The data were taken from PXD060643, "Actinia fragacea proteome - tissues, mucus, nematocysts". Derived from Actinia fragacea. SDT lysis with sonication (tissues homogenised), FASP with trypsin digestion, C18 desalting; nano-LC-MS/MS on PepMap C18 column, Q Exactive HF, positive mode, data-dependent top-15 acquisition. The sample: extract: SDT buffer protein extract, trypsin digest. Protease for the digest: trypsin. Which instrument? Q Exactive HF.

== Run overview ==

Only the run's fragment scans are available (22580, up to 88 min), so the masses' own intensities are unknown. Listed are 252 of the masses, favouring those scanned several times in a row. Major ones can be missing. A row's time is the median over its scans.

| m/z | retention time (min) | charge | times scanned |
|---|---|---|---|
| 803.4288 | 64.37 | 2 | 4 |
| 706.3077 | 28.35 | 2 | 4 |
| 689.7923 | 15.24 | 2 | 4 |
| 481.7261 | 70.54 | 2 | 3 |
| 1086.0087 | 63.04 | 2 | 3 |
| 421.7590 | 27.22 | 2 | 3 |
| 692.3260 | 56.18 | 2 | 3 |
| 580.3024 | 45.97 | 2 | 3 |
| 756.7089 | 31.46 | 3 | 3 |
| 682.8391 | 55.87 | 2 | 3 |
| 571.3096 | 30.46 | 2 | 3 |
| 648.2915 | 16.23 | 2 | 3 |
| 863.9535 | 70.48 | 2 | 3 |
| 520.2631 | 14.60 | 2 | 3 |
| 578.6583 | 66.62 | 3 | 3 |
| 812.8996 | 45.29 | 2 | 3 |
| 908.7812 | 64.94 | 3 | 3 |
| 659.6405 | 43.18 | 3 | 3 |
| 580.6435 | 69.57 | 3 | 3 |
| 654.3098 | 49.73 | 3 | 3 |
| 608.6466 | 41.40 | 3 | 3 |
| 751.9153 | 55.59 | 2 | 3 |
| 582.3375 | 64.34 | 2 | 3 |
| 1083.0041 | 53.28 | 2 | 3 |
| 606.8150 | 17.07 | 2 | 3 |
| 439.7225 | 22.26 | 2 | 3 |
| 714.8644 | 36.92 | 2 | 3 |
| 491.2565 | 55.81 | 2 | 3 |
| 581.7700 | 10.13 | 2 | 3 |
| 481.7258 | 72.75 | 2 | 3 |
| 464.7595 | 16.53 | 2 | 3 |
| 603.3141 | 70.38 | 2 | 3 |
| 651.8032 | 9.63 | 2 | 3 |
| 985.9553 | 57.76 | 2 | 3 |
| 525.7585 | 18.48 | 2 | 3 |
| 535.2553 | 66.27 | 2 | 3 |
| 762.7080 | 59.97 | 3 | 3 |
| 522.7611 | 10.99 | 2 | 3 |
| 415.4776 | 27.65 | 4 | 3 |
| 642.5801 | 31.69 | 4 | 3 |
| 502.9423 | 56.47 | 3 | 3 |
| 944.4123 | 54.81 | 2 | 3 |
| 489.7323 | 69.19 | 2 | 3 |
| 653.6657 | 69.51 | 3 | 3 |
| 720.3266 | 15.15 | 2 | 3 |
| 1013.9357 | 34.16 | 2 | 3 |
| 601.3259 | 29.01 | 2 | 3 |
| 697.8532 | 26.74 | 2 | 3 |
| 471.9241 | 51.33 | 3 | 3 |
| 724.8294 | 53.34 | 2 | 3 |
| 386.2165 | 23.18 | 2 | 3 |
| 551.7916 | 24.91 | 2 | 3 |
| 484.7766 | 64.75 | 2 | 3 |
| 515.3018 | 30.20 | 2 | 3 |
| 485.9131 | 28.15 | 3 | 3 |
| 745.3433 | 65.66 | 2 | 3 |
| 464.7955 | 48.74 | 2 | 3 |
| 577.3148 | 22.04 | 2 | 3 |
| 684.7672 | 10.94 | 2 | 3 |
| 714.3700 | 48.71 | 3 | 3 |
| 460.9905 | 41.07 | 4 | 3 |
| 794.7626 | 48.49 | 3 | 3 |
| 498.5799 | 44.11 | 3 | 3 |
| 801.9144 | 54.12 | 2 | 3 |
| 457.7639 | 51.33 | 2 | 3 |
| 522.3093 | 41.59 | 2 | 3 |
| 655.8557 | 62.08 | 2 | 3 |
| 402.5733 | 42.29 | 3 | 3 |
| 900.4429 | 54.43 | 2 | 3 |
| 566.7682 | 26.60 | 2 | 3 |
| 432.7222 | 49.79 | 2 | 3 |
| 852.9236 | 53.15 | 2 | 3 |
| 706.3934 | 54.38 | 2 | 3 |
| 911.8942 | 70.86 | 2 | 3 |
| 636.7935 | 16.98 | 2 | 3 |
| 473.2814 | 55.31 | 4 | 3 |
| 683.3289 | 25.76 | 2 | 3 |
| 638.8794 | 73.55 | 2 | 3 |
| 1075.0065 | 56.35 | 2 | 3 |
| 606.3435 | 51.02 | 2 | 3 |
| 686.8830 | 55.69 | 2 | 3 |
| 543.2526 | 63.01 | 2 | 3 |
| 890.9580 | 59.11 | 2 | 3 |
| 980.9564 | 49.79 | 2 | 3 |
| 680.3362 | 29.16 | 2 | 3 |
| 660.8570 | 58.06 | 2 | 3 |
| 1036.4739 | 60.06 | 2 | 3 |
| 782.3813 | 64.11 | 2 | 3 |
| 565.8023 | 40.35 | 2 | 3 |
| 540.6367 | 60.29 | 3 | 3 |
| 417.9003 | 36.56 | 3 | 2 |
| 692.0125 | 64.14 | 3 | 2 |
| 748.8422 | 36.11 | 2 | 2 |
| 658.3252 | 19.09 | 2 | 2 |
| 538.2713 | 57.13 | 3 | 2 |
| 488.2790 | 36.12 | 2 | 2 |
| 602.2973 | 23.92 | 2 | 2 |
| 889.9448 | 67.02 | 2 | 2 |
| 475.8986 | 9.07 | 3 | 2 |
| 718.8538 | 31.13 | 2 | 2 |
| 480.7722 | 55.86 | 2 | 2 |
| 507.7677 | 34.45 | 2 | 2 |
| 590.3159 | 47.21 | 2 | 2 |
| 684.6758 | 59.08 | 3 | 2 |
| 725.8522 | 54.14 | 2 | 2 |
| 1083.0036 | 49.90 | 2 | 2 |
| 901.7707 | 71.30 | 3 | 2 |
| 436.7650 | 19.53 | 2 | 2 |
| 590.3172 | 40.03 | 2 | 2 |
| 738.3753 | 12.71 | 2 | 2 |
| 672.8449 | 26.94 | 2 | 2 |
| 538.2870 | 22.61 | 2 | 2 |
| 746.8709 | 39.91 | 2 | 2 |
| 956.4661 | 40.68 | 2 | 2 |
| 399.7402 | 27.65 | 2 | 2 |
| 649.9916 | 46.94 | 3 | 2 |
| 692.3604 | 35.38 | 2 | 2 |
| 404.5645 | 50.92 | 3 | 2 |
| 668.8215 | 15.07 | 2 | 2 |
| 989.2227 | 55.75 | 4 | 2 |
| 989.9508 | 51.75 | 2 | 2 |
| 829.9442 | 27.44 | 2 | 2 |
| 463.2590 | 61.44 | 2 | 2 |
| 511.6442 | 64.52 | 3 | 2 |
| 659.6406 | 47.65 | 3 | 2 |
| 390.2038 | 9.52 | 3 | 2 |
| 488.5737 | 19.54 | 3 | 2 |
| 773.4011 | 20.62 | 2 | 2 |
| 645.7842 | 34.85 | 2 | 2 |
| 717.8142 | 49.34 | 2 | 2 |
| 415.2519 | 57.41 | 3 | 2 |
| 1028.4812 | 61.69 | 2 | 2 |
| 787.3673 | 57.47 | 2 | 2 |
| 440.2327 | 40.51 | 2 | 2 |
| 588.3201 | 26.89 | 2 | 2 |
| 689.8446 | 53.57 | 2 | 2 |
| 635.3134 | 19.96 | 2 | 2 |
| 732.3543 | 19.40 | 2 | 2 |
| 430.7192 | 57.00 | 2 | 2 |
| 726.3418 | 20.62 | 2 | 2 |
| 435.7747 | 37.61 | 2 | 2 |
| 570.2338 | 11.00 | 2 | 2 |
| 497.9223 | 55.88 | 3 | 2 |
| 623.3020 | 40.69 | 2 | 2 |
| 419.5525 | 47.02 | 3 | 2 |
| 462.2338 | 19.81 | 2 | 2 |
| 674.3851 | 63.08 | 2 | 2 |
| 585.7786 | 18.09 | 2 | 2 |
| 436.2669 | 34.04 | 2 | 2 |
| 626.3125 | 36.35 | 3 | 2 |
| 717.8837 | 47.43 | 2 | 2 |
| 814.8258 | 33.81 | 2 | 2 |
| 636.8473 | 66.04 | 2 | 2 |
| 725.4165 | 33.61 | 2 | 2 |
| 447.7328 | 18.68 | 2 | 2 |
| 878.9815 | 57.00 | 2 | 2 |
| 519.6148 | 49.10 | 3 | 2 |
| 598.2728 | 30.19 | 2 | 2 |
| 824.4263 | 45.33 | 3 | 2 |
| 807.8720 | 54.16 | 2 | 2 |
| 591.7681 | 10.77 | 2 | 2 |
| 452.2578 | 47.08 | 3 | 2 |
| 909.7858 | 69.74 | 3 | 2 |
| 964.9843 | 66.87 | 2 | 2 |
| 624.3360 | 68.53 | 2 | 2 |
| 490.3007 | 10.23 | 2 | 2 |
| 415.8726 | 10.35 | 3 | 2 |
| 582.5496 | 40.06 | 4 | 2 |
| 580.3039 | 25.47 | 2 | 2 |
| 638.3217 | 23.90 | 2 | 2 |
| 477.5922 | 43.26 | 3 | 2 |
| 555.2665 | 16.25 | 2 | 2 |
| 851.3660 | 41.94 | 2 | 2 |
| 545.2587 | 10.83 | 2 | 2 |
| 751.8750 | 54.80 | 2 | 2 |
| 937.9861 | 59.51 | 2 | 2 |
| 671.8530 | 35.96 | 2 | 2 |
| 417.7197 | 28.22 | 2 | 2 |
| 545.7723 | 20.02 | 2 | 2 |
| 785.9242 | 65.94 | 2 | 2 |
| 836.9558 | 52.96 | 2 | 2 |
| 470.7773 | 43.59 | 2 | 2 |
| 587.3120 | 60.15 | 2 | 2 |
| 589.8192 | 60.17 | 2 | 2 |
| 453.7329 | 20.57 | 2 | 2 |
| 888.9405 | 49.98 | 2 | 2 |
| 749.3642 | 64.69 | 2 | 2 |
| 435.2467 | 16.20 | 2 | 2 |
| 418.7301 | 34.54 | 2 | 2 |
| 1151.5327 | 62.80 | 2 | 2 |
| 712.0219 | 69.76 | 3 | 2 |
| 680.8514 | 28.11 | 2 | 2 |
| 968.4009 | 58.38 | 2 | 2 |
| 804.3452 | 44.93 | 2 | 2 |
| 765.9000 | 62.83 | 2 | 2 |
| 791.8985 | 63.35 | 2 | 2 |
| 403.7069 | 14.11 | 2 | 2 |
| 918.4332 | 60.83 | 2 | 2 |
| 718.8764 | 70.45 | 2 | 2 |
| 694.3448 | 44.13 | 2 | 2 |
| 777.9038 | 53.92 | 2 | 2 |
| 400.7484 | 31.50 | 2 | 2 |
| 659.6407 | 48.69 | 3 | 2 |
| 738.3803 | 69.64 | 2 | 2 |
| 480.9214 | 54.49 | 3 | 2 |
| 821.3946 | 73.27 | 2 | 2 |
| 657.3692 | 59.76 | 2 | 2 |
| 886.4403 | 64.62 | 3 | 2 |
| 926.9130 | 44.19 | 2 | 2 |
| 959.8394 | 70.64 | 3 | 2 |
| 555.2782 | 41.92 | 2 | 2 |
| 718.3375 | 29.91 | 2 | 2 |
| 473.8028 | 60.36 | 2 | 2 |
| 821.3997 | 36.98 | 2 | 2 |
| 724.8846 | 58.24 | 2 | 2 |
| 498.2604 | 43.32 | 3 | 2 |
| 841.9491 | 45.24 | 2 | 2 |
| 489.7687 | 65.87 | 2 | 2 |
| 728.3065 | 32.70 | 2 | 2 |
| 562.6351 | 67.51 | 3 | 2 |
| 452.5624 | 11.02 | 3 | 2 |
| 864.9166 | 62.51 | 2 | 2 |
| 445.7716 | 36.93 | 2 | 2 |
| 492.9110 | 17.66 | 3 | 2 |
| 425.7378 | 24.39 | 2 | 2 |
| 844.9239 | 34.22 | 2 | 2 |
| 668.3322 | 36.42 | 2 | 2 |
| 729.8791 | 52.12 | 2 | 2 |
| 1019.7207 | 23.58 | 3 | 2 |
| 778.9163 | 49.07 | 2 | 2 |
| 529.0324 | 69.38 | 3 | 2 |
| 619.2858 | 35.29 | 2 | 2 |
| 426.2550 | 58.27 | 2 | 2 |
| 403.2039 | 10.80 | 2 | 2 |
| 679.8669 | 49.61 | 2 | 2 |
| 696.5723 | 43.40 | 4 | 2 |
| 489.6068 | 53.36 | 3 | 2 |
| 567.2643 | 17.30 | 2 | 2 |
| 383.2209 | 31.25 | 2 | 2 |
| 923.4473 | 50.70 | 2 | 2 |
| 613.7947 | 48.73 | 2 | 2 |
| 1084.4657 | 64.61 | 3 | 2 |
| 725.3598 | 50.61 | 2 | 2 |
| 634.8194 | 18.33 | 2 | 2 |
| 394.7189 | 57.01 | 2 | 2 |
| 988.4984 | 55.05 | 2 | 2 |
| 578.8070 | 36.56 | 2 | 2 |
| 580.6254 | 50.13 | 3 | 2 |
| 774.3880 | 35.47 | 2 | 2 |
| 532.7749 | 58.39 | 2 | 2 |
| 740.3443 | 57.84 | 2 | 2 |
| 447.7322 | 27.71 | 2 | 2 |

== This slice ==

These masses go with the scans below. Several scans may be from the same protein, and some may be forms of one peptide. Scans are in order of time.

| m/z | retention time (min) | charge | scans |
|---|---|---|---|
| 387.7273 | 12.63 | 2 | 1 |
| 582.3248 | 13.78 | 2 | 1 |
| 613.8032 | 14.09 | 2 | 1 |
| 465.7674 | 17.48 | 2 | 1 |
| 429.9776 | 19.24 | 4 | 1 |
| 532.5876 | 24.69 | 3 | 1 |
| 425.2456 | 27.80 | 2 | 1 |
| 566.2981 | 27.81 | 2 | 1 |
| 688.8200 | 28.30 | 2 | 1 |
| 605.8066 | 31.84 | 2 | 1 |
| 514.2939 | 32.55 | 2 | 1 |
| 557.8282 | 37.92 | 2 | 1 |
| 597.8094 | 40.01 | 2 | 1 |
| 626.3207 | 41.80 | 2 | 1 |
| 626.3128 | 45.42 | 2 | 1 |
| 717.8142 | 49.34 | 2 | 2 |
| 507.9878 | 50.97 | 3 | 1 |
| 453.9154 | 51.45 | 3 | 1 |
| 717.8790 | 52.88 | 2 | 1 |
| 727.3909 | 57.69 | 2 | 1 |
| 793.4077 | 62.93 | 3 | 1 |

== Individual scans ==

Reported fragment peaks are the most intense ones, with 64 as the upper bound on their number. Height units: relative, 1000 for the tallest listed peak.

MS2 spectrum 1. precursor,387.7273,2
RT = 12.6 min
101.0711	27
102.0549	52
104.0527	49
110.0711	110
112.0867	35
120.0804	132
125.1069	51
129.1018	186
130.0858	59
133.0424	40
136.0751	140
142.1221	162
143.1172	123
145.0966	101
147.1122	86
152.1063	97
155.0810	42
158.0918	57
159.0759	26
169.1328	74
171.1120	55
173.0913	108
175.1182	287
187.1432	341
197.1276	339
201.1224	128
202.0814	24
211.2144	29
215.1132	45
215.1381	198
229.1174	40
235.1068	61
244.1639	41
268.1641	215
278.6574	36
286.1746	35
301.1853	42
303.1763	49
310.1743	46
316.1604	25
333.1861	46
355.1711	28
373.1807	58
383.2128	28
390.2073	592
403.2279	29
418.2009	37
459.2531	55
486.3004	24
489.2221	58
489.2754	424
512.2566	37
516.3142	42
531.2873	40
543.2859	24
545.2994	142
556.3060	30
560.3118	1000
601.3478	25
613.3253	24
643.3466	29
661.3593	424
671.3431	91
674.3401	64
Best candidate: LTAVGTGR (prob. 99%)
Fragment matches: [(560.3118, "y6"), (390.2073, "y4"), (661.3593, "y7"), (489.2754, "y5"), (187.1432, "a2"), (197.1276, "b2-H2O"), (175.1182, "y1"), (268.1641, "b3-H2O"), (215.1381, "b2"), (143.1172, "internal AV-CO"), (173.0913, "internal TA"), (145.0966, "internal TA-CO"), (373.1807, "y4-NH3"), (158.0918, "y1-NH3"), (171.1120, "internal AV"), (333.1861, "y3"), (215.1132, "y2-NH3"), (155.0810, "internal TA-H2O"), (112.0867, "R-NH3 immonium"), (286.1746, "b3"), (643.3466, "y7-H2O"), (159.0759, "internal GT"), (316.1604, "y3-NH3"), (543.2859, "y6-NH3")]

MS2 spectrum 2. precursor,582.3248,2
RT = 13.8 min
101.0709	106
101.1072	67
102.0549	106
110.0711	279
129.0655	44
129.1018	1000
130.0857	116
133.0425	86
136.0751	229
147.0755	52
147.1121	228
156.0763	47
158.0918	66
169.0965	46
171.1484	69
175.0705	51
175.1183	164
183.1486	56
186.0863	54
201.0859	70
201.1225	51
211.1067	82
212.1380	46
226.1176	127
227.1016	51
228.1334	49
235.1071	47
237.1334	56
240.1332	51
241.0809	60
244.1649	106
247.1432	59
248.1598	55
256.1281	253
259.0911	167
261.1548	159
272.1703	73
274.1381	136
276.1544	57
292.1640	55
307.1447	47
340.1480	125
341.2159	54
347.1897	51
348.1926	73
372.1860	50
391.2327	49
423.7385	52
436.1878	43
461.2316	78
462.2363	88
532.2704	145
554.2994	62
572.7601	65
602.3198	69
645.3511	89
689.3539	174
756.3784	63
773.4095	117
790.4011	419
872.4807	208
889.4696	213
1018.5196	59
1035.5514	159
Best candidate: KYVQLAAENK (prob. 99%)
Fragment matches: [(129.1018, "y1-H2O"), (136.0751, "Y immonium"), (147.1121, "y1"), (872.4807, "y8"), (1035.5514, "y9"), (261.1548, "y2"), (532.2704, "y5"), (773.4095, "y7"), (130.0857, "y1-NH3"), (102.0549, "E immonium"), (101.0709, "Q immonium"), (645.3511, "y6"), (461.2316, "y4"), (101.1072, "a1"), (756.3784, "y7-NH3"), (1018.5196, "y9-NH3"), (292.1640, "b2"), (341.2159, "internal VQL"), (372.1860, "y3-H2O"), (391.2327, "b3")]

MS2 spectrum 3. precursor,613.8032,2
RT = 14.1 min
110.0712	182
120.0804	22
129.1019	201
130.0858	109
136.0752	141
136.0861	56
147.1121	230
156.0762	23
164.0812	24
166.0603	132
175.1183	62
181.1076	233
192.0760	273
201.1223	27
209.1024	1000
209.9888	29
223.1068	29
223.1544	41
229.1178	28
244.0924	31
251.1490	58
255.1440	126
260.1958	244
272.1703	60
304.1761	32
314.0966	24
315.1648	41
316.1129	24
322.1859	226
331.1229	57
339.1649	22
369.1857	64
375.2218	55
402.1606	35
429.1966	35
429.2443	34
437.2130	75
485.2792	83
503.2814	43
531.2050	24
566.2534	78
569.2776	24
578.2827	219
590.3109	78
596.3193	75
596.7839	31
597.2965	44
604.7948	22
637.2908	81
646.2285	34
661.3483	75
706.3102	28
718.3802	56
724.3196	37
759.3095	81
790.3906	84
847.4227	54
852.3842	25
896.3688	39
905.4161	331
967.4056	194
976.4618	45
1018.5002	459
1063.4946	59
Best candidate: AHLDEASQDIK (prob. 99%)
Fragment matches: [(209.1024, "b2"), (1018.5002, "y9"), (905.4161, "y8"), (260.1958, "y2"), (181.1076, "a2"), (147.1121, "y1"), (322.1859, "b3"), (578.2827, "y10(2+)"), (129.1019, "y1-H2O"), (967.4056, "b9"), (110.0712, "H immonium"), (130.0858, "y1-NH3"), (790.3906, "y7"), (637.2908, "b6"), (590.3109, "y5"), (566.2534, "b5"), (661.3483, "y6"), (437.2130, "b4"), (251.1490, "internal HL"), (331.1229, "internal SQD"), (375.2218, "y3"), (503.2814, "y4"), (223.1544, "internal HL-CO"), (724.3196, "b7"), (402.1606, "internal ASQD"), (429.1966, "internal LDEA"), (304.1761, "b3-H2O"), (244.0924, "internal QD"), (229.1178, "internal LD"), (706.3102, "b7-H2O"), (201.1223, "internal LD-CO"), (852.3842, "b8"), (569.2776, "y10-H2O(2+)"), (316.1129, "internal DEA"), (604.7948, "prec-H2O(2+)")]

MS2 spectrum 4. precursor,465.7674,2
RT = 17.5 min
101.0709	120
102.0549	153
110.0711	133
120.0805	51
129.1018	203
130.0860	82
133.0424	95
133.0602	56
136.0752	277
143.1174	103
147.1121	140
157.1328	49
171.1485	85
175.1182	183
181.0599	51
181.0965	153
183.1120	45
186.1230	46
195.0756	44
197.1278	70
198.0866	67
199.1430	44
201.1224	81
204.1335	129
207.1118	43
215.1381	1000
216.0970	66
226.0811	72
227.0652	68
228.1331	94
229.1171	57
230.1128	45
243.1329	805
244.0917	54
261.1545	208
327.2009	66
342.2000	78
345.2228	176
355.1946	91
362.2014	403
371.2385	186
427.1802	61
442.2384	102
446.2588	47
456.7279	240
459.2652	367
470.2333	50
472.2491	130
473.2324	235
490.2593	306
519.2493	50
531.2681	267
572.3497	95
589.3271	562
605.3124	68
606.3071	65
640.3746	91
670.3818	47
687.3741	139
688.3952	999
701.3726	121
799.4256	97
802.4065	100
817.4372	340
Best candidate: LEVVQTGGK (prob. 99%)
Fragment matches: [(215.1381, "a2"), (688.3952, "y7"), (243.1329, "b2"), (589.3271, "y6"), (362.2014, "y4"), (817.4372, "y8"), (490.2593, "y5"), (473.2324, "y5-NH3"), (261.1545, "y3"), (129.1018, "y1-H2O"), (102.0549, "E immonium"), (147.1121, "y1"), (472.2491, "y5-H2O"), (204.1335, "y2"), (101.0709, "Q immonium"), (799.4256, "y8-H2O"), (228.1331, "internal VQ"), (171.1485, "internal VV-CO"), (130.0860, "y1-NH3"), (201.1224, "internal EV-CO"), (342.2000, "b3"), (198.0866, "internal TGG-H2O"), (327.2009, "internal VVQ"), (216.0970, "internal TGG"), (229.1171, "internal EV"), (186.1230, "y2-H2O"), (230.1128, "internal QT"), (199.1430, "internal VV")]

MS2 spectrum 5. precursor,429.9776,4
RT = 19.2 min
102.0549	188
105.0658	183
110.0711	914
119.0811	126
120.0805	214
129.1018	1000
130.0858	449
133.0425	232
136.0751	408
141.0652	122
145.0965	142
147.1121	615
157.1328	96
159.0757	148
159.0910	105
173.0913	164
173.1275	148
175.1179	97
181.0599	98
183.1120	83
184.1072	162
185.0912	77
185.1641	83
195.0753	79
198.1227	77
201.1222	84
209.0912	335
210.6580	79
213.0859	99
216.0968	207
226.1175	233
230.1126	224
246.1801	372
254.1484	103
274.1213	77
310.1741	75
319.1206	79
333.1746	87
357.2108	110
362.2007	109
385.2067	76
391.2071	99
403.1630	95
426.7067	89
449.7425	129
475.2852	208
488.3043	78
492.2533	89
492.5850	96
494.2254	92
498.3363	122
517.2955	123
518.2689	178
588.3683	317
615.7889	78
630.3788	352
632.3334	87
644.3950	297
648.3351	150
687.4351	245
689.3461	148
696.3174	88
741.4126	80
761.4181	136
Best candidate: NKPDGGIHHIC[+57.0215]IEVK (prob. 99%)
Fragment matches: [(129.1018, "y1-H2O"), (110.0711, "H immonium"), (147.1121, "y1"), (130.0858, "y1-NH3"), (246.1801, "y2"), (226.1175, "b2-NH3"), (133.0425, "C(cam) immonium"), (102.0549, "E immonium"), (518.2689, "y8(2+)"), (648.3351, "y5"), (689.3461, "y12(2+)"), (761.4181, "y6"), (449.7425, "y7(2+)"), (357.2108, "y3-H2O"), (492.5850, "y13(3+)+i"), (403.1630, "internal C[+57.0215]IE"), (492.2533, "y13(3+)"), (488.3043, "y4")]

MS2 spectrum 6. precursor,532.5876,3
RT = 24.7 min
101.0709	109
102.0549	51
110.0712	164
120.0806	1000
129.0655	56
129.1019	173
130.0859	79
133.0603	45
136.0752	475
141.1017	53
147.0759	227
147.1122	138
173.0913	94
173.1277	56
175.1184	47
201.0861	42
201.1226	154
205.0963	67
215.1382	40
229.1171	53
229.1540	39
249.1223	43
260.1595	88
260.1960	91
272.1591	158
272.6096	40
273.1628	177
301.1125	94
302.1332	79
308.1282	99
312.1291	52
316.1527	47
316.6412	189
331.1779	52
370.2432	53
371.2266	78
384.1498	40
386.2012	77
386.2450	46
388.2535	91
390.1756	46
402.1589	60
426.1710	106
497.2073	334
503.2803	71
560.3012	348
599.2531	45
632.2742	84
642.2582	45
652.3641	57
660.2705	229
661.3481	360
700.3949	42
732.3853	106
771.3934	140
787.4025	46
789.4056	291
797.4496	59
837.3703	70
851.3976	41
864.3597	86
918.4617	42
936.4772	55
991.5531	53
Best candidate: SSHNAYFGATGDQLK (prob. 99%)
Fragment matches: [(120.0806, "F immonium"), (136.0752, "Y immonium"), (661.3481, "y6"), (560.3012, "y5"), (497.2073, "b5"), (789.4056, "y8"), (660.2705, "b6"), (147.0759, "a2"), (129.1019, "y1-H2O"), (110.0712, "H immonium"), (771.3934, "y8-H2O"), (147.1122, "y1"), (101.0709, "Q immonium"), (426.1710, "b4"), (732.3853, "y7"), (173.0913, "internal AT"), (301.1125, "internal GDQ"), (260.1960, "y2"), (388.2535, "y3"), (864.3597, "b8"), (632.2742, "a6"), (130.0859, "y1-NH3"), (371.2266, "y3-NH3"), (386.2012, "y8-H2O(2+)"), (503.2803, "y4"), (205.0963, "internal FG"), (402.1589, "internal TGDQ"), (129.0655, "internal GA"), (936.4772, "y9"), (370.2432, "y3-H2O"), (312.1291, "b3"), (331.1779, "y6(2+)"), (642.2582, "b6-H2O"), (918.4617, "y9-H2O")]

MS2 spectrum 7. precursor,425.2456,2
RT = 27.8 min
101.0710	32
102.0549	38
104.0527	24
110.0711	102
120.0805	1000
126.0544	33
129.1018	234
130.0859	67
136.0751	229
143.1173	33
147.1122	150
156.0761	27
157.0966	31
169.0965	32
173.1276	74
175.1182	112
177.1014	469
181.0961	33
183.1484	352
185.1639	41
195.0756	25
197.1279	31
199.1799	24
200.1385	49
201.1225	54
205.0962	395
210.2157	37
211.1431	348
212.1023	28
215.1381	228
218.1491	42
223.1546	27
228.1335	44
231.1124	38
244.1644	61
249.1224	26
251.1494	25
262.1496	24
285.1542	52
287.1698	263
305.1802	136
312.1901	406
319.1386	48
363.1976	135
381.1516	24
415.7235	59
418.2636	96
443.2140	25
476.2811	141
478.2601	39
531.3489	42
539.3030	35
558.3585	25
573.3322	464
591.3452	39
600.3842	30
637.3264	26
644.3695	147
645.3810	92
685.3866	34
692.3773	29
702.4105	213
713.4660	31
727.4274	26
Best candidate: FGNIISAK (prob. 99%)
Fragment matches: [(120.0805, "F immonium"), (177.1014, "a2"), (205.0962, "b2"), (287.1698, "y3-H2O"), (129.1018, "y1-H2O"), (702.4105, "y7"), (147.1122, "y1"), (305.1802, "y3"), (418.2636, "y4"), (130.0859, "y1-NH3"), (201.1225, "y2-NH3"), (285.1542, "internal GNI"), (200.1385, "y2-H2O"), (319.1386, "b3"), (228.1335, "internal NI"), (218.1491, "y2"), (531.3489, "y5"), (685.3866, "y7-NH3")]

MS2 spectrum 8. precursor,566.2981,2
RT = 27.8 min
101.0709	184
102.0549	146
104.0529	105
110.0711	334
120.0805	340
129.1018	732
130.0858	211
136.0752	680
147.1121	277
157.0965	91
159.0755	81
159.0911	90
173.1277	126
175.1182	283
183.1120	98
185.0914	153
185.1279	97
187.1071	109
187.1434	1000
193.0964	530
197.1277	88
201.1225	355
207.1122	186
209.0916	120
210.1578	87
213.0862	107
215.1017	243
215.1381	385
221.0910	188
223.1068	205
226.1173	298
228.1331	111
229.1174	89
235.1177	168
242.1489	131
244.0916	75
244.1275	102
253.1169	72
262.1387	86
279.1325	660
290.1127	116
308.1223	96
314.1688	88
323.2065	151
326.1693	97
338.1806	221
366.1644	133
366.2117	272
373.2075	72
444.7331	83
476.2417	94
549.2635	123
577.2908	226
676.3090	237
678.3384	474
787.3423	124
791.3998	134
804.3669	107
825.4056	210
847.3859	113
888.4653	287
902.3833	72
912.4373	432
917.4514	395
Best candidate: TILQADEVDK (prob. 99%)
Fragment matches: [(187.1434, "a2"), (129.1018, "y1-H2O"), (917.4514, "y8"), (215.1381, "b2"), (147.1121, "y1"), (676.3090, "y6"), (130.0858, "y1-NH3"), (101.0709, "Q immonium"), (102.0549, "E immonium"), (787.3423, "y7-NH3"), (804.3669, "y7"), (244.1275, "y2-H2O"), (197.1277, "b2-H2O"), (262.1387, "y2")]

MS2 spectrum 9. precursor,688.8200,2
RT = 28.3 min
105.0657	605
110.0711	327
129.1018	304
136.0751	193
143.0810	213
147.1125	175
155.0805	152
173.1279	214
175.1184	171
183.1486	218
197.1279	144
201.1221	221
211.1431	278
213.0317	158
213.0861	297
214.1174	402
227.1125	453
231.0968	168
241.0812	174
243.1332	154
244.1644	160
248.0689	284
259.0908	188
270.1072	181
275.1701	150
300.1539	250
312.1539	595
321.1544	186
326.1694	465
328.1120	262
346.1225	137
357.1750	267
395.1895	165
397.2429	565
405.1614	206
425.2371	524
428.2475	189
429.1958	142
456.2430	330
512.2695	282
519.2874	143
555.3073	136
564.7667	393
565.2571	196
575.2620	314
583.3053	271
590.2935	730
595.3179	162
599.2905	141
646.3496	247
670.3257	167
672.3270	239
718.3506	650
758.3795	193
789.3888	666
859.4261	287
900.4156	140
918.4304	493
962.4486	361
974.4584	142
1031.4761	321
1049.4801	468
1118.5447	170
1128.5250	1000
Best candidate: EESLEAGAPSMGAK (prob. 99%)
Fragment matches: [(590.2935, "y6"), (789.3888, "y9"), (718.3506, "y8"), (918.4304, "y10"), (129.1018, "y1-H2O"), (328.1120, "b3-H2O"), (201.1221, "y2-NH3"), (259.0908, "b2"), (147.1125, "y1"), (241.0812, "b2-H2O"), (1118.5447, "y12"), (231.0968, "a2"), (275.1701, "y3"), (900.4156, "y10-H2O"), (346.1225, "b3")]

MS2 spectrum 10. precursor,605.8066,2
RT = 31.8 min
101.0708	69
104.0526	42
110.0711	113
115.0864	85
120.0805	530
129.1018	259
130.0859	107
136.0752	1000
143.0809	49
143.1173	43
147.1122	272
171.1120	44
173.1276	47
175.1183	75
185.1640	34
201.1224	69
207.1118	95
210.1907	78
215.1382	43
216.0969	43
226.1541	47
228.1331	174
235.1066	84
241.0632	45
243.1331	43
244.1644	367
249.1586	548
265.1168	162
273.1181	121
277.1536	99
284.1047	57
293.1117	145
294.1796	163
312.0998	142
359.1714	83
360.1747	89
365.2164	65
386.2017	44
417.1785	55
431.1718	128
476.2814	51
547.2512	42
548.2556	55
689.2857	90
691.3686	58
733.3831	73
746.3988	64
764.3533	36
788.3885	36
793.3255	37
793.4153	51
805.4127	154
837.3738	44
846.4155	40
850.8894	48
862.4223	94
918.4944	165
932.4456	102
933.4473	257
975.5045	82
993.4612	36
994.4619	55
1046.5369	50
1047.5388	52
Best candidate: YEINTNLSTR (prob. 99%)
Fragment matches: [(136.0752, "Y immonium"), (918.4944, "y8"), (265.1168, "a2"), (805.4127, "y7"), (293.1117, "b2"), (175.1183, "y1"), (691.3686, "y6"), (1047.5388, "y9"), (476.2814, "y4"), (788.3885, "y7-NH3")]

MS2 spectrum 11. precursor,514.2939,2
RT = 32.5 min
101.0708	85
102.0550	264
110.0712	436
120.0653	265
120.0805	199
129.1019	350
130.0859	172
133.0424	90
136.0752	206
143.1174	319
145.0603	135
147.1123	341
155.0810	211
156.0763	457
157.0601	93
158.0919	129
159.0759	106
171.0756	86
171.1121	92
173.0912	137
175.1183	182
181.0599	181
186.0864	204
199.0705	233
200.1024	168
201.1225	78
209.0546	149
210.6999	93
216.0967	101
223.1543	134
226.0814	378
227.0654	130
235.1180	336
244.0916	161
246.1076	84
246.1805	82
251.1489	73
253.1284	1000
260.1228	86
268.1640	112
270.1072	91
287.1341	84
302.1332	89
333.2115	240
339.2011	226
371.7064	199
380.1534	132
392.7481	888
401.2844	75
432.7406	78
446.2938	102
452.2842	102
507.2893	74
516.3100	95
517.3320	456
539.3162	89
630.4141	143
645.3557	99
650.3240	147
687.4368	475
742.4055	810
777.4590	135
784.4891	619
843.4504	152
Best candidate: ENPGIAISVK (prob. 99%)
Fragment matches: [(392.7481, "y8(2+)"), (784.4891, "y8"), (687.4368, "y7"), (517.3320, "y5"), (226.0814, "b2-H2O"), (129.1019, "y1-H2O"), (147.1123, "y1"), (102.0550, "a1"), (333.2115, "y3"), (339.2011, "internal PGIA"), (130.0859, "y1-NH3"), (244.0916, "b2"), (630.4141, "y6"), (380.1534, "b4-H2O"), (227.0654, "b2-NH3"), (268.1640, "internal PGI"), (446.2938, "y4"), (452.2842, "internal PGIAI"), (216.0967, "a2"), (539.3162, "internal PGIAIS"), (246.1805, "y2")]

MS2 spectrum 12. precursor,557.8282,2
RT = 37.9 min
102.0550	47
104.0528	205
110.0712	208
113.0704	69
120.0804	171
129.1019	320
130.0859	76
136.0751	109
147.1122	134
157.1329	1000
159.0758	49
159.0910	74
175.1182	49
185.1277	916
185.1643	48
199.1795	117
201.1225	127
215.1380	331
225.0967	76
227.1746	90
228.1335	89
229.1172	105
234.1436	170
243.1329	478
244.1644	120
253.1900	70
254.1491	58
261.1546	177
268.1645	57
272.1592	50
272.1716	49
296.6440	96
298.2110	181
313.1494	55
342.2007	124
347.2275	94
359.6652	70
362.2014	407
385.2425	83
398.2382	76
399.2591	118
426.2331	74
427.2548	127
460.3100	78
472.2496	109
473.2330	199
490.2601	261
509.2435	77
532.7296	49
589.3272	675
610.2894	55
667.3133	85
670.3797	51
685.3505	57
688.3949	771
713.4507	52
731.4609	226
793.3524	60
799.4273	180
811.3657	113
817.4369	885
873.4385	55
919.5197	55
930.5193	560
Against scan 4, the neutral mass is about 184.12 Da heavier. Shared peaks include that scan's y1, y3, y4, y5, y6, y7 and y8. Shifted by that mass: scan 4's b2 to 427.2548 (b4 here).
Best candidate: ALLEVVQTGGK (prob. 99%)
Fragment matches: [(157.1329, "a2"), (185.1277, "b2"), (817.4369, "y8"), (688.3949, "y7"), (589.3272, "y6"), (930.5193, "y9"), (243.1329, "internal LE"), (362.2014, "y4"), (215.1380, "internal LE-CO"), (129.1019, "y1-H2O"), (490.2601, "y5"), (473.2330, "y5-NH3"), (298.2110, "b3"), (799.4273, "y8-H2O"), (261.1546, "y3"), (147.1122, "y1"), (201.1225, "internal EV-CO"), (427.2548, "b4"), (342.2007, "internal LEV"), (399.2591, "a4"), (199.1795, "internal LL-CO"), (472.2496, "y5-H2O"), (229.1172, "internal EV"), (227.1746, "internal LL"), (228.1335, "internal VQ"), (130.0859, "y1-NH3"), (670.3797, "y7-H2O"), (159.0758, "internal TG"), (102.0550, "E immonium")]

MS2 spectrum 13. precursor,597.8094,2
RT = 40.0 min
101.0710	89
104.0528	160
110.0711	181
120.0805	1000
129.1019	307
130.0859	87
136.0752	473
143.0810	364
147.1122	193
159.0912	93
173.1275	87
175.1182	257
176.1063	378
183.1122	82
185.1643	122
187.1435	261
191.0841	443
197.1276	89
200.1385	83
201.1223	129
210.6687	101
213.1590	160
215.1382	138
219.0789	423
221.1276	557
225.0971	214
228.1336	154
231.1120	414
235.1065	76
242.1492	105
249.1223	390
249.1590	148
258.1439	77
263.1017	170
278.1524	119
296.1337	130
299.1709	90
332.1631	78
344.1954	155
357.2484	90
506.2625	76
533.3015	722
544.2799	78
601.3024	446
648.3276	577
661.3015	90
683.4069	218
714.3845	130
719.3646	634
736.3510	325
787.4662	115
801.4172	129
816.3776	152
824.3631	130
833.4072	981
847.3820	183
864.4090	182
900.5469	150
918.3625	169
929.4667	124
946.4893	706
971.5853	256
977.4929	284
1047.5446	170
Best candidate: FTLNADGTSLR (prob. 99%)
Fragment matches: [(120.0805, "F immonium"), (833.4072, "y8"), (533.3015, "y5"), (946.4893, "y9"), (719.3646, "y7"), (648.3276, "y6"), (221.1276, "a2"), (231.1120, "b2-H2O"), (249.1223, "b2"), (187.1435, "internal TL-CO"), (175.1182, "y1"), (1047.5446, "y10"), (344.1954, "b3-H2O"), (228.1336, "internal LN"), (816.3776, "y8-NH3"), (215.1382, "internal TL"), (201.1223, "internal SL"), (929.4667, "y9-NH3"), (299.1709, "internal LNA"), (197.1276, "internal TL-H2O"), (173.1275, "internal SL-CO"), (200.1385, "internal LN-CO"), (183.1122, "internal SL-H2O")]

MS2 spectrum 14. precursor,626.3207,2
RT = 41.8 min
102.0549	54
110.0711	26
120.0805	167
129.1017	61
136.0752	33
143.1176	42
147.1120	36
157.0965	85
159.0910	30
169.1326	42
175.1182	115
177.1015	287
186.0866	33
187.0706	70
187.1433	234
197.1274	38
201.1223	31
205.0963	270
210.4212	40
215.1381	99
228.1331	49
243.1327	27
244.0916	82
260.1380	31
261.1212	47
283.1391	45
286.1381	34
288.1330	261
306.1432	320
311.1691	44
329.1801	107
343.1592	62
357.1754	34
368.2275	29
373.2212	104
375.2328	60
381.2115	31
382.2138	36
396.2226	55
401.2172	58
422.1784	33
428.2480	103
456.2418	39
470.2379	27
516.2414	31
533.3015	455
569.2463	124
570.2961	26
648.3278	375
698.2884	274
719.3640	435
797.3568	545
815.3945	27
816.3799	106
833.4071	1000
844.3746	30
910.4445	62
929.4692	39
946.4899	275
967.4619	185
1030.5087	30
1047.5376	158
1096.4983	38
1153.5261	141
Against scan 13, the neutral mass is about 57.02 Da heavier. The peaks in common include that scan's y1, y5, y6, y7, y8, y9 and y10. Moved by the same mass: that scan's b2 to 306.1432 (b3 here).
Best candidate: GFTLNADGTSLR (prob. 99%)
Fragment matches: [(833.4071, "y8"), (533.3015, "y5"), (719.3640, "y7"), (648.3278, "y6"), (306.1432, "b3"), (177.1015, "a2"), (946.4899, "y9"), (205.0963, "b2"), (288.1330, "b3-H2O"), (187.1433, "internal TL-CO"), (120.0805, "F immonium"), (1047.5376, "y10"), (175.1182, "y1"), (329.1801, "internal TLN"), (816.3799, "y8-NH3"), (215.1381, "internal TL"), (244.0916, "internal ADG"), (187.0706, "internal AD"), (375.2328, "y3"), (401.2172, "b4-H2O"), (228.1331, "internal LN"), (311.1691, "internal TLN-H2O"), (929.4692, "y9-NH3"), (197.1274, "internal TL-H2O"), (186.0866, "internal NA"), (201.1223, "internal SL"), (516.2414, "b5-NH3"), (1030.5087, "y10-NH3"), (815.3945, "y8-H2O")]

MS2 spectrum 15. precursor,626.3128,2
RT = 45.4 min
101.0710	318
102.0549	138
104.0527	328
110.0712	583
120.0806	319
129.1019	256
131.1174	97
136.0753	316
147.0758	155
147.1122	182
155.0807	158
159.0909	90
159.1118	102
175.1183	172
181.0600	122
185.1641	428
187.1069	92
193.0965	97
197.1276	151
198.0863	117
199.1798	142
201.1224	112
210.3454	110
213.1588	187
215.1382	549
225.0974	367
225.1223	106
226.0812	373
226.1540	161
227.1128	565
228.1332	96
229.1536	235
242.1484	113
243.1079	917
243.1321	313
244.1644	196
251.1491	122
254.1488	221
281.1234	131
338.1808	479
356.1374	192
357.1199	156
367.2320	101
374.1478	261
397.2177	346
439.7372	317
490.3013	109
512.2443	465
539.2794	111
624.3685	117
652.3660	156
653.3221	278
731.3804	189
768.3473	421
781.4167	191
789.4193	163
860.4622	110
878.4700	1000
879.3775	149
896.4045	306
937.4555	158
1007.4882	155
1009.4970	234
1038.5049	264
Best candidate: ELLQDSLDYR (prob. 99%)
Fragment matches: [(215.1382, "a2"), (338.1808, "y2"), (768.3473, "y6"), (101.0710, "Q immonium"), (136.0753, "Y immonium"), (243.1321, "b2"), (896.4045, "y7"), (653.3221, "y5"), (1009.4970, "y8"), (175.1183, "y1"), (879.3775, "y7-NH3"), (102.0549, "a1"), (225.1223, "b2-H2O")]

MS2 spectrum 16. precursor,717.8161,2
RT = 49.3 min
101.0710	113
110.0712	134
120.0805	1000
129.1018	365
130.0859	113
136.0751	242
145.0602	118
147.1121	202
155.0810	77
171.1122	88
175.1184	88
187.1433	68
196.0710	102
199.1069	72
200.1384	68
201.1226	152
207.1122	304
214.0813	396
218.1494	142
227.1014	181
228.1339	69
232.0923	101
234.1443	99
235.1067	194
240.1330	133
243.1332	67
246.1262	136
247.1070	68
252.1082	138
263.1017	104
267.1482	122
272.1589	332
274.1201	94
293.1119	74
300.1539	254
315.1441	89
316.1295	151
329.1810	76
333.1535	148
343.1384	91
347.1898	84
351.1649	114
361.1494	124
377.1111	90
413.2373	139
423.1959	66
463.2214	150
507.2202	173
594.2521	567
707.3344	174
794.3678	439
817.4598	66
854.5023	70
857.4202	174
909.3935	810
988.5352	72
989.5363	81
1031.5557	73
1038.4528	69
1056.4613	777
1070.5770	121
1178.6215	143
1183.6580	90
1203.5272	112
Best candidate: GSSFFDSISC[+57.0215]EAK (prob. 99%)
Fragment matches: [(120.0805, "F immonium"), (909.3935, "y8"), (1056.4613, "y9"), (594.2521, "y5"), (794.3678, "y7"), (214.0813, "b3-H2O"), (129.1018, "y1-H2O"), (207.1122, "internal SF-CO"), (147.1121, "y1"), (235.1067, "internal SF"), (707.3344, "y6"), (507.2202, "y4"), (201.1226, "y2-NH3"), (218.1494, "y2"), (361.1494, "b4-H2O"), (145.0602, "b2"), (130.0859, "y1-NH3"), (1203.5272, "y10"), (263.1017, "internal FD"), (232.0923, "b3"), (377.1111, "internal SC[+57.0215]E"), (347.1898, "y3"), (329.1810, "y3-H2O"), (1038.4528, "y9-H2O"), (200.1384, "y2-H2O")]

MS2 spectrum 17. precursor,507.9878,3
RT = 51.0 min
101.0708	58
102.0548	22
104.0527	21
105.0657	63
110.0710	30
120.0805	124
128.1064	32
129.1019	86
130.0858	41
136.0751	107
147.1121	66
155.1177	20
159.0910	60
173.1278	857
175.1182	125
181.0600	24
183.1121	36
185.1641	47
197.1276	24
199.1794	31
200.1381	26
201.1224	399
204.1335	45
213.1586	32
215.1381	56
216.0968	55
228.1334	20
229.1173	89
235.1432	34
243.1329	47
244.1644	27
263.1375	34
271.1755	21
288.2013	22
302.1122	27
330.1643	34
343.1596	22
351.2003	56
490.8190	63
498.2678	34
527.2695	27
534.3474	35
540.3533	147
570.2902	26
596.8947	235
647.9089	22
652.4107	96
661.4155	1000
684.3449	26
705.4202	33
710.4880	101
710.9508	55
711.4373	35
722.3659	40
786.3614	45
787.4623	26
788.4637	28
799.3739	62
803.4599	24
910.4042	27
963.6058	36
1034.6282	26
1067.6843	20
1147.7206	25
Best candidate: TVELVNRPLLVLR (prob. 99%)
Fragment matches: [(661.4155, "y11(2+)"), (173.1278, "a2"), (201.1224, "b2"), (596.8947, "y10(2+)"), (540.3533, "y9(2+)"), (175.1182, "y1"), (710.4880, "y6"), (652.4107, "y11-H2O(2+)"), (229.1173, "internal VE"), (490.8190, "y8(2+)"), (215.1381, "internal EL-CO"), (710.9508, "y12(2+)"), (243.1329, "internal EL"), (185.1641, "internal LV-CO"), (183.1121, "b2-H2O"), (963.6058, "y8-NH3"), (330.1643, "b3"), (213.1586, "internal LV"), (288.2013, "y2"), (102.0548, "E immonium"), (271.1755, "y2-NH3")]

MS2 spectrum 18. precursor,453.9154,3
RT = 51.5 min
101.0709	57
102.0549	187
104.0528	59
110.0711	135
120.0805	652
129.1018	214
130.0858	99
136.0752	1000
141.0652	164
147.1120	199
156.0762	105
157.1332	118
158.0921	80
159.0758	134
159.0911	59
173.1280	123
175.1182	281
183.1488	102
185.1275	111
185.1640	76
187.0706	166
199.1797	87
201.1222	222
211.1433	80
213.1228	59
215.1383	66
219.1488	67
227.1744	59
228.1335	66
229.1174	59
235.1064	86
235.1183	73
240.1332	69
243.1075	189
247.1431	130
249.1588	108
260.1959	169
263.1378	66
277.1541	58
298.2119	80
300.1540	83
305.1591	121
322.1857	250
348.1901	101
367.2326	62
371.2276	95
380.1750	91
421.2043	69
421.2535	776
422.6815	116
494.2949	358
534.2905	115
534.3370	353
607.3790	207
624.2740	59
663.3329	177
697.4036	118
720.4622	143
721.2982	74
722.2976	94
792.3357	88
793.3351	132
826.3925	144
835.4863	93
Best candidate: KEIYEYIVFR (prob. 99%)
Fragment matches: [(136.0752, "Y immonium"), (421.2535, "y3"), (120.0805, "F immonium"), (534.3370, "y4"), (175.1182, "y1"), (322.1857, "y2"), (102.0549, "E immonium"), (663.3329, "b5"), (826.3925, "b6"), (247.1431, "internal VF"), (305.1591, "y2-NH3"), (697.4036, "y5"), (534.2905, "b4"), (249.1588, "internal IY-CO"), (371.2276, "b3"), (158.0921, "y1-NH3"), (240.1332, "b2-H2O"), (219.1488, "internal VF-CO"), (277.1541, "internal IY")]

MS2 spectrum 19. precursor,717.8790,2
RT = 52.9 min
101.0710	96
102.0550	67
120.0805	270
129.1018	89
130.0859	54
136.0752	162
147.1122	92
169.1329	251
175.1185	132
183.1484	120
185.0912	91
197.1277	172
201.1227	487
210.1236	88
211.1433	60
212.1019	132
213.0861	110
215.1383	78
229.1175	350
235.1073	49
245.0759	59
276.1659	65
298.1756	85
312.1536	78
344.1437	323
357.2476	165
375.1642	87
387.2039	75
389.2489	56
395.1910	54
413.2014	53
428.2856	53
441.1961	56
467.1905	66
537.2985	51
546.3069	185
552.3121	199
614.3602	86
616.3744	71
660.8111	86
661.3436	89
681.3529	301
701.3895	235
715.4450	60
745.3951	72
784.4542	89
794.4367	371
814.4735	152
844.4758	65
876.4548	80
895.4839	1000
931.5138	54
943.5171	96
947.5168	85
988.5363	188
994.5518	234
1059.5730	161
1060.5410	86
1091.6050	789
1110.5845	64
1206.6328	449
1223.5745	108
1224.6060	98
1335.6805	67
Best candidate: VEDPVTLEYITR (prob. 99%)
Fragment matches: [(895.4839, "y7"), (1091.6050, "y9"), (201.1227, "a2"), (1206.6328, "y10"), (794.4367, "y6"), (229.1175, "b2"), (344.1437, "b3"), (681.3529, "y5"), (169.1329, "internal PV-CO"), (994.5518, "y8"), (552.3121, "y4"), (546.3069, "y9(2+)"), (197.1277, "internal PV"), (136.0752, "Y immonium"), (175.1185, "y1"), (213.0861, "internal DP"), (185.0912, "internal DP-CO"), (298.1756, "internal PVT"), (312.1536, "internal DPV"), (215.1383, "internal TL"), (102.0550, "E immonium"), (1335.6805, "y11"), (276.1659, "y2"), (245.0759, "internal ED"), (389.2489, "y3"), (441.1961, "b4"), (413.2014, "a4"), (537.2985, "y9-H2O(2+)")]

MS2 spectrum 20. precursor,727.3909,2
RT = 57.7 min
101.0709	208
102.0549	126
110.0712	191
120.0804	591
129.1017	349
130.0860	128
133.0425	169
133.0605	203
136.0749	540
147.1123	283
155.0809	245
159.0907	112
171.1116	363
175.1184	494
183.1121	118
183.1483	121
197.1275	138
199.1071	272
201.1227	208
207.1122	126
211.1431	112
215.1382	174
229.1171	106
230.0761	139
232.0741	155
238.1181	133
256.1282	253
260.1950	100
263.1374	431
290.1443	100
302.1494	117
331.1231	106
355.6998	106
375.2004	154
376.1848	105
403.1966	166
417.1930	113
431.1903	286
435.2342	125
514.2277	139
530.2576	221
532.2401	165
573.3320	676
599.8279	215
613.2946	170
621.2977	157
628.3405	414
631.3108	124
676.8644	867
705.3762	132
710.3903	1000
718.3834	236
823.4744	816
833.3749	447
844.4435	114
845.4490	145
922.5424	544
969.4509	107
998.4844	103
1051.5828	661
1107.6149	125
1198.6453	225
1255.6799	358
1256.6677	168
Best candidate: TPGFEVIHGLLDR (prob. 99%)
Fragment matches: [(710.3903, "y6"), (676.8644, "y12(2+)"), (823.4744, "y7"), (573.3320, "y5"), (1051.5828, "y9"), (120.0804, "F immonium"), (922.5424, "y8"), (175.1184, "y1"), (628.3405, "y11(2+)"), (171.1116, "a2"), (1255.6799, "y11"), (431.1903, "internal PGFE"), (199.1071, "b2"), (256.1282, "b3"), (155.0809, "internal PG"), (718.3834, "prec-H2O(2+)"), (1198.6453, "y10"), (530.2576, "internal PGFEV"), (599.8279, "y10(2+)"), (201.1227, "internal EV-CO"), (110.0712, "H immonium"), (613.2946, "b6-H2O"), (403.1966, "b4"), (532.2401, "b5"), (375.2004, "a4"), (514.2277, "b5-H2O"), (238.1181, "b3-H2O"), (102.0549, "E immonium"), (631.3108, "b6"), (302.1494, "internal PGF"), (229.1171, "internal EV"), (355.6998, "y6(2+)"), (376.1848, "internal FEV"), (290.1443, "y2")]

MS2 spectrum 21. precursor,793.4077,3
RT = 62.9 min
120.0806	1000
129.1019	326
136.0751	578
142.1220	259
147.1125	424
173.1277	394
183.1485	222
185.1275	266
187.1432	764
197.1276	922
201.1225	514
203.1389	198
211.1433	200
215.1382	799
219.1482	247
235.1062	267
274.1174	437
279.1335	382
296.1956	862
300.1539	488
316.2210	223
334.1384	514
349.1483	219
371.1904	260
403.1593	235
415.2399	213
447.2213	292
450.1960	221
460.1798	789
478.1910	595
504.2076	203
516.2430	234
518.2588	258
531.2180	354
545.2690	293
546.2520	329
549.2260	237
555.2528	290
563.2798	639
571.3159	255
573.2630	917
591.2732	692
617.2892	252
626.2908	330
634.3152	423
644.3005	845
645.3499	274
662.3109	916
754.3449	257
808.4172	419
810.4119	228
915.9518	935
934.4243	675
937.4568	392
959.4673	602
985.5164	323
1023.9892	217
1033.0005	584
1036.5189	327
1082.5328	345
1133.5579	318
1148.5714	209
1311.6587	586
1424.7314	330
Best candidate: ITVFSPDGHLFQVEYAQEAVK (prob. 99%)
Fragment matches: [(120.0806, "F immonium"), (915.9518, "y16(2+)"), (197.1276, "b2-H2O"), (296.1956, "b3-H2O"), (215.1382, "b2"), (187.1432, "a2"), (959.4673, "y17(2+)"), (1311.6587, "y11"), (1033.0005, "y18(2+)"), (136.0751, "Y immonium"), (300.1539, "internal EAV"), (147.1125, "y1"), (808.4172, "y7"), (937.4568, "y8"), (1082.5328, "y19(2+)"), (1424.7314, "y12"), (1036.5189, "y9"), (129.1019, "y1-H2O"), (645.3499, "b6"), (1023.9892, "y18-H2O(2+)")]

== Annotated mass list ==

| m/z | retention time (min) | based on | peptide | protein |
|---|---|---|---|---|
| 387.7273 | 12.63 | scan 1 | LTAVGTGR | Fascin (A0A6P8I187) |
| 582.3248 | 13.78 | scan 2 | KYVQLAAENK | Alpha-taxilin-like (A0A6P8GYW7) |
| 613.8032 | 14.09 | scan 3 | AHLDEASQDIK | Fascin (A0A6P8I187) |
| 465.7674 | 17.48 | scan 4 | LEVVQTGGK | Proteasome subunit alpha type (A0A6P8HEY4) |
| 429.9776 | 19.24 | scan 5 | NKPDGGIHHIC[+57.0215]IEVK | Methylmalonyl-CoA epimerase, mitochondrial (A0A6P8J344) |
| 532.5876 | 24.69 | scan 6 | SSHNAYFGATGDQLK | Fascin (A0A6P8I187) |
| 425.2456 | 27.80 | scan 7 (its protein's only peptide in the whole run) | FGNIISAK | CUGBP Elav-like family member 2 (A0A6P8HR17) (rests on one peptide) |
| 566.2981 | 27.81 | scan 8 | TILQADEVDK | Proteasome subunit alpha type (A0A6P8HEY4) |
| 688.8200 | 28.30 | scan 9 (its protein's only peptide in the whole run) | EESLEAGAPSMGAK | Bifunctional glutamate/proline--tRNA ligase (A0A6P8IBH0) (rests on one peptide) |
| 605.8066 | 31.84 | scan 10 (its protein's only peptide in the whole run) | YEINTNLSTR | UPF0160 protein MYG1, mitochondrial-like (A0A6P8J2W5) (rests on one peptide) |
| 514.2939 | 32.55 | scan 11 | ENPGIAISVK | LOW QUALITY PROTEIN: sodium/hydrogen exchanger 10-like (A0A6P8H7G4) |
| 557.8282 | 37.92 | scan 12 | ALLEVVQTGGK | Proteasome subunit alpha type (A0A6P8HEY4) |
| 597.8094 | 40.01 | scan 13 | FTLNADGTSLR | Fascin (A0A6P8I187) |
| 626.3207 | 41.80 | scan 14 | GFTLNADGTSLR | Fascin (A0A6P8I187) |
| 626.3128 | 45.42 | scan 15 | ELLQDSLDYR | Alpha-taxilin-like (A0A6P8GYW7) |
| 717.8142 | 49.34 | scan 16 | GSSFFDSISC[+57.0215]EAK | Protein LSM14 homolog A-like (A0A6P8ITX6) |
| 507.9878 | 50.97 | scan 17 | TVELVNRPLLVLR | Fascin (A0A6P8I187) |
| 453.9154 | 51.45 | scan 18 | KEIYEYIVFR | Protein LSM14 homolog A-like (A0A6P8ITX6) |
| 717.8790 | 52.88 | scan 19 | VEDPVTLEYITR | Proteasome subunit alpha type (A0A6P8HEY4) |
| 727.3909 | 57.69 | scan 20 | TPGFEVIHGLLDR | Phenylalanine--tRNA ligase beta subunit (A0A6P8IBR1) |
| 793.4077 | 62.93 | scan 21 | ITVFSPDGHLFQVEYAQEAVK | Proteasome subunit alpha type (A0A6P8HEY4) |

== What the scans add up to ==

- Scans 1, 3, 6, 13, 14 and 17: 6 peptides of Fascin (LOC116297236, A0A6P8I187, Actinia tenebrosa). These scans cover residues 25-36, 95-109, 141-151, 218-225 and 361-373 of its 479 residues.
- Scans 2 and 15: 2 peptides of Alpha-taxilin-like (LOC116286953, A0A6P8GYW7, Actinia tenebrosa). These scans cover residues 88-97 and 254-263 of its 577 residues.
- Scans 4, 8, 12, 19 and 21: 5 peptides of Proteasome subunit alpha type (LOC116288513, A0A6P8HEY4, Actinia tenebrosa). These scans cover residues 10-30, 101-112, 197-207 and 221-230 of its 254 residues.
- Scans 16 and 18: 2 peptides of Protein LSM14 homolog A-like (LOC116304728, A0A6P8ITX6, Actinia tenebrosa). These scans cover residues 58-67 and 337-349 of its 456 residues.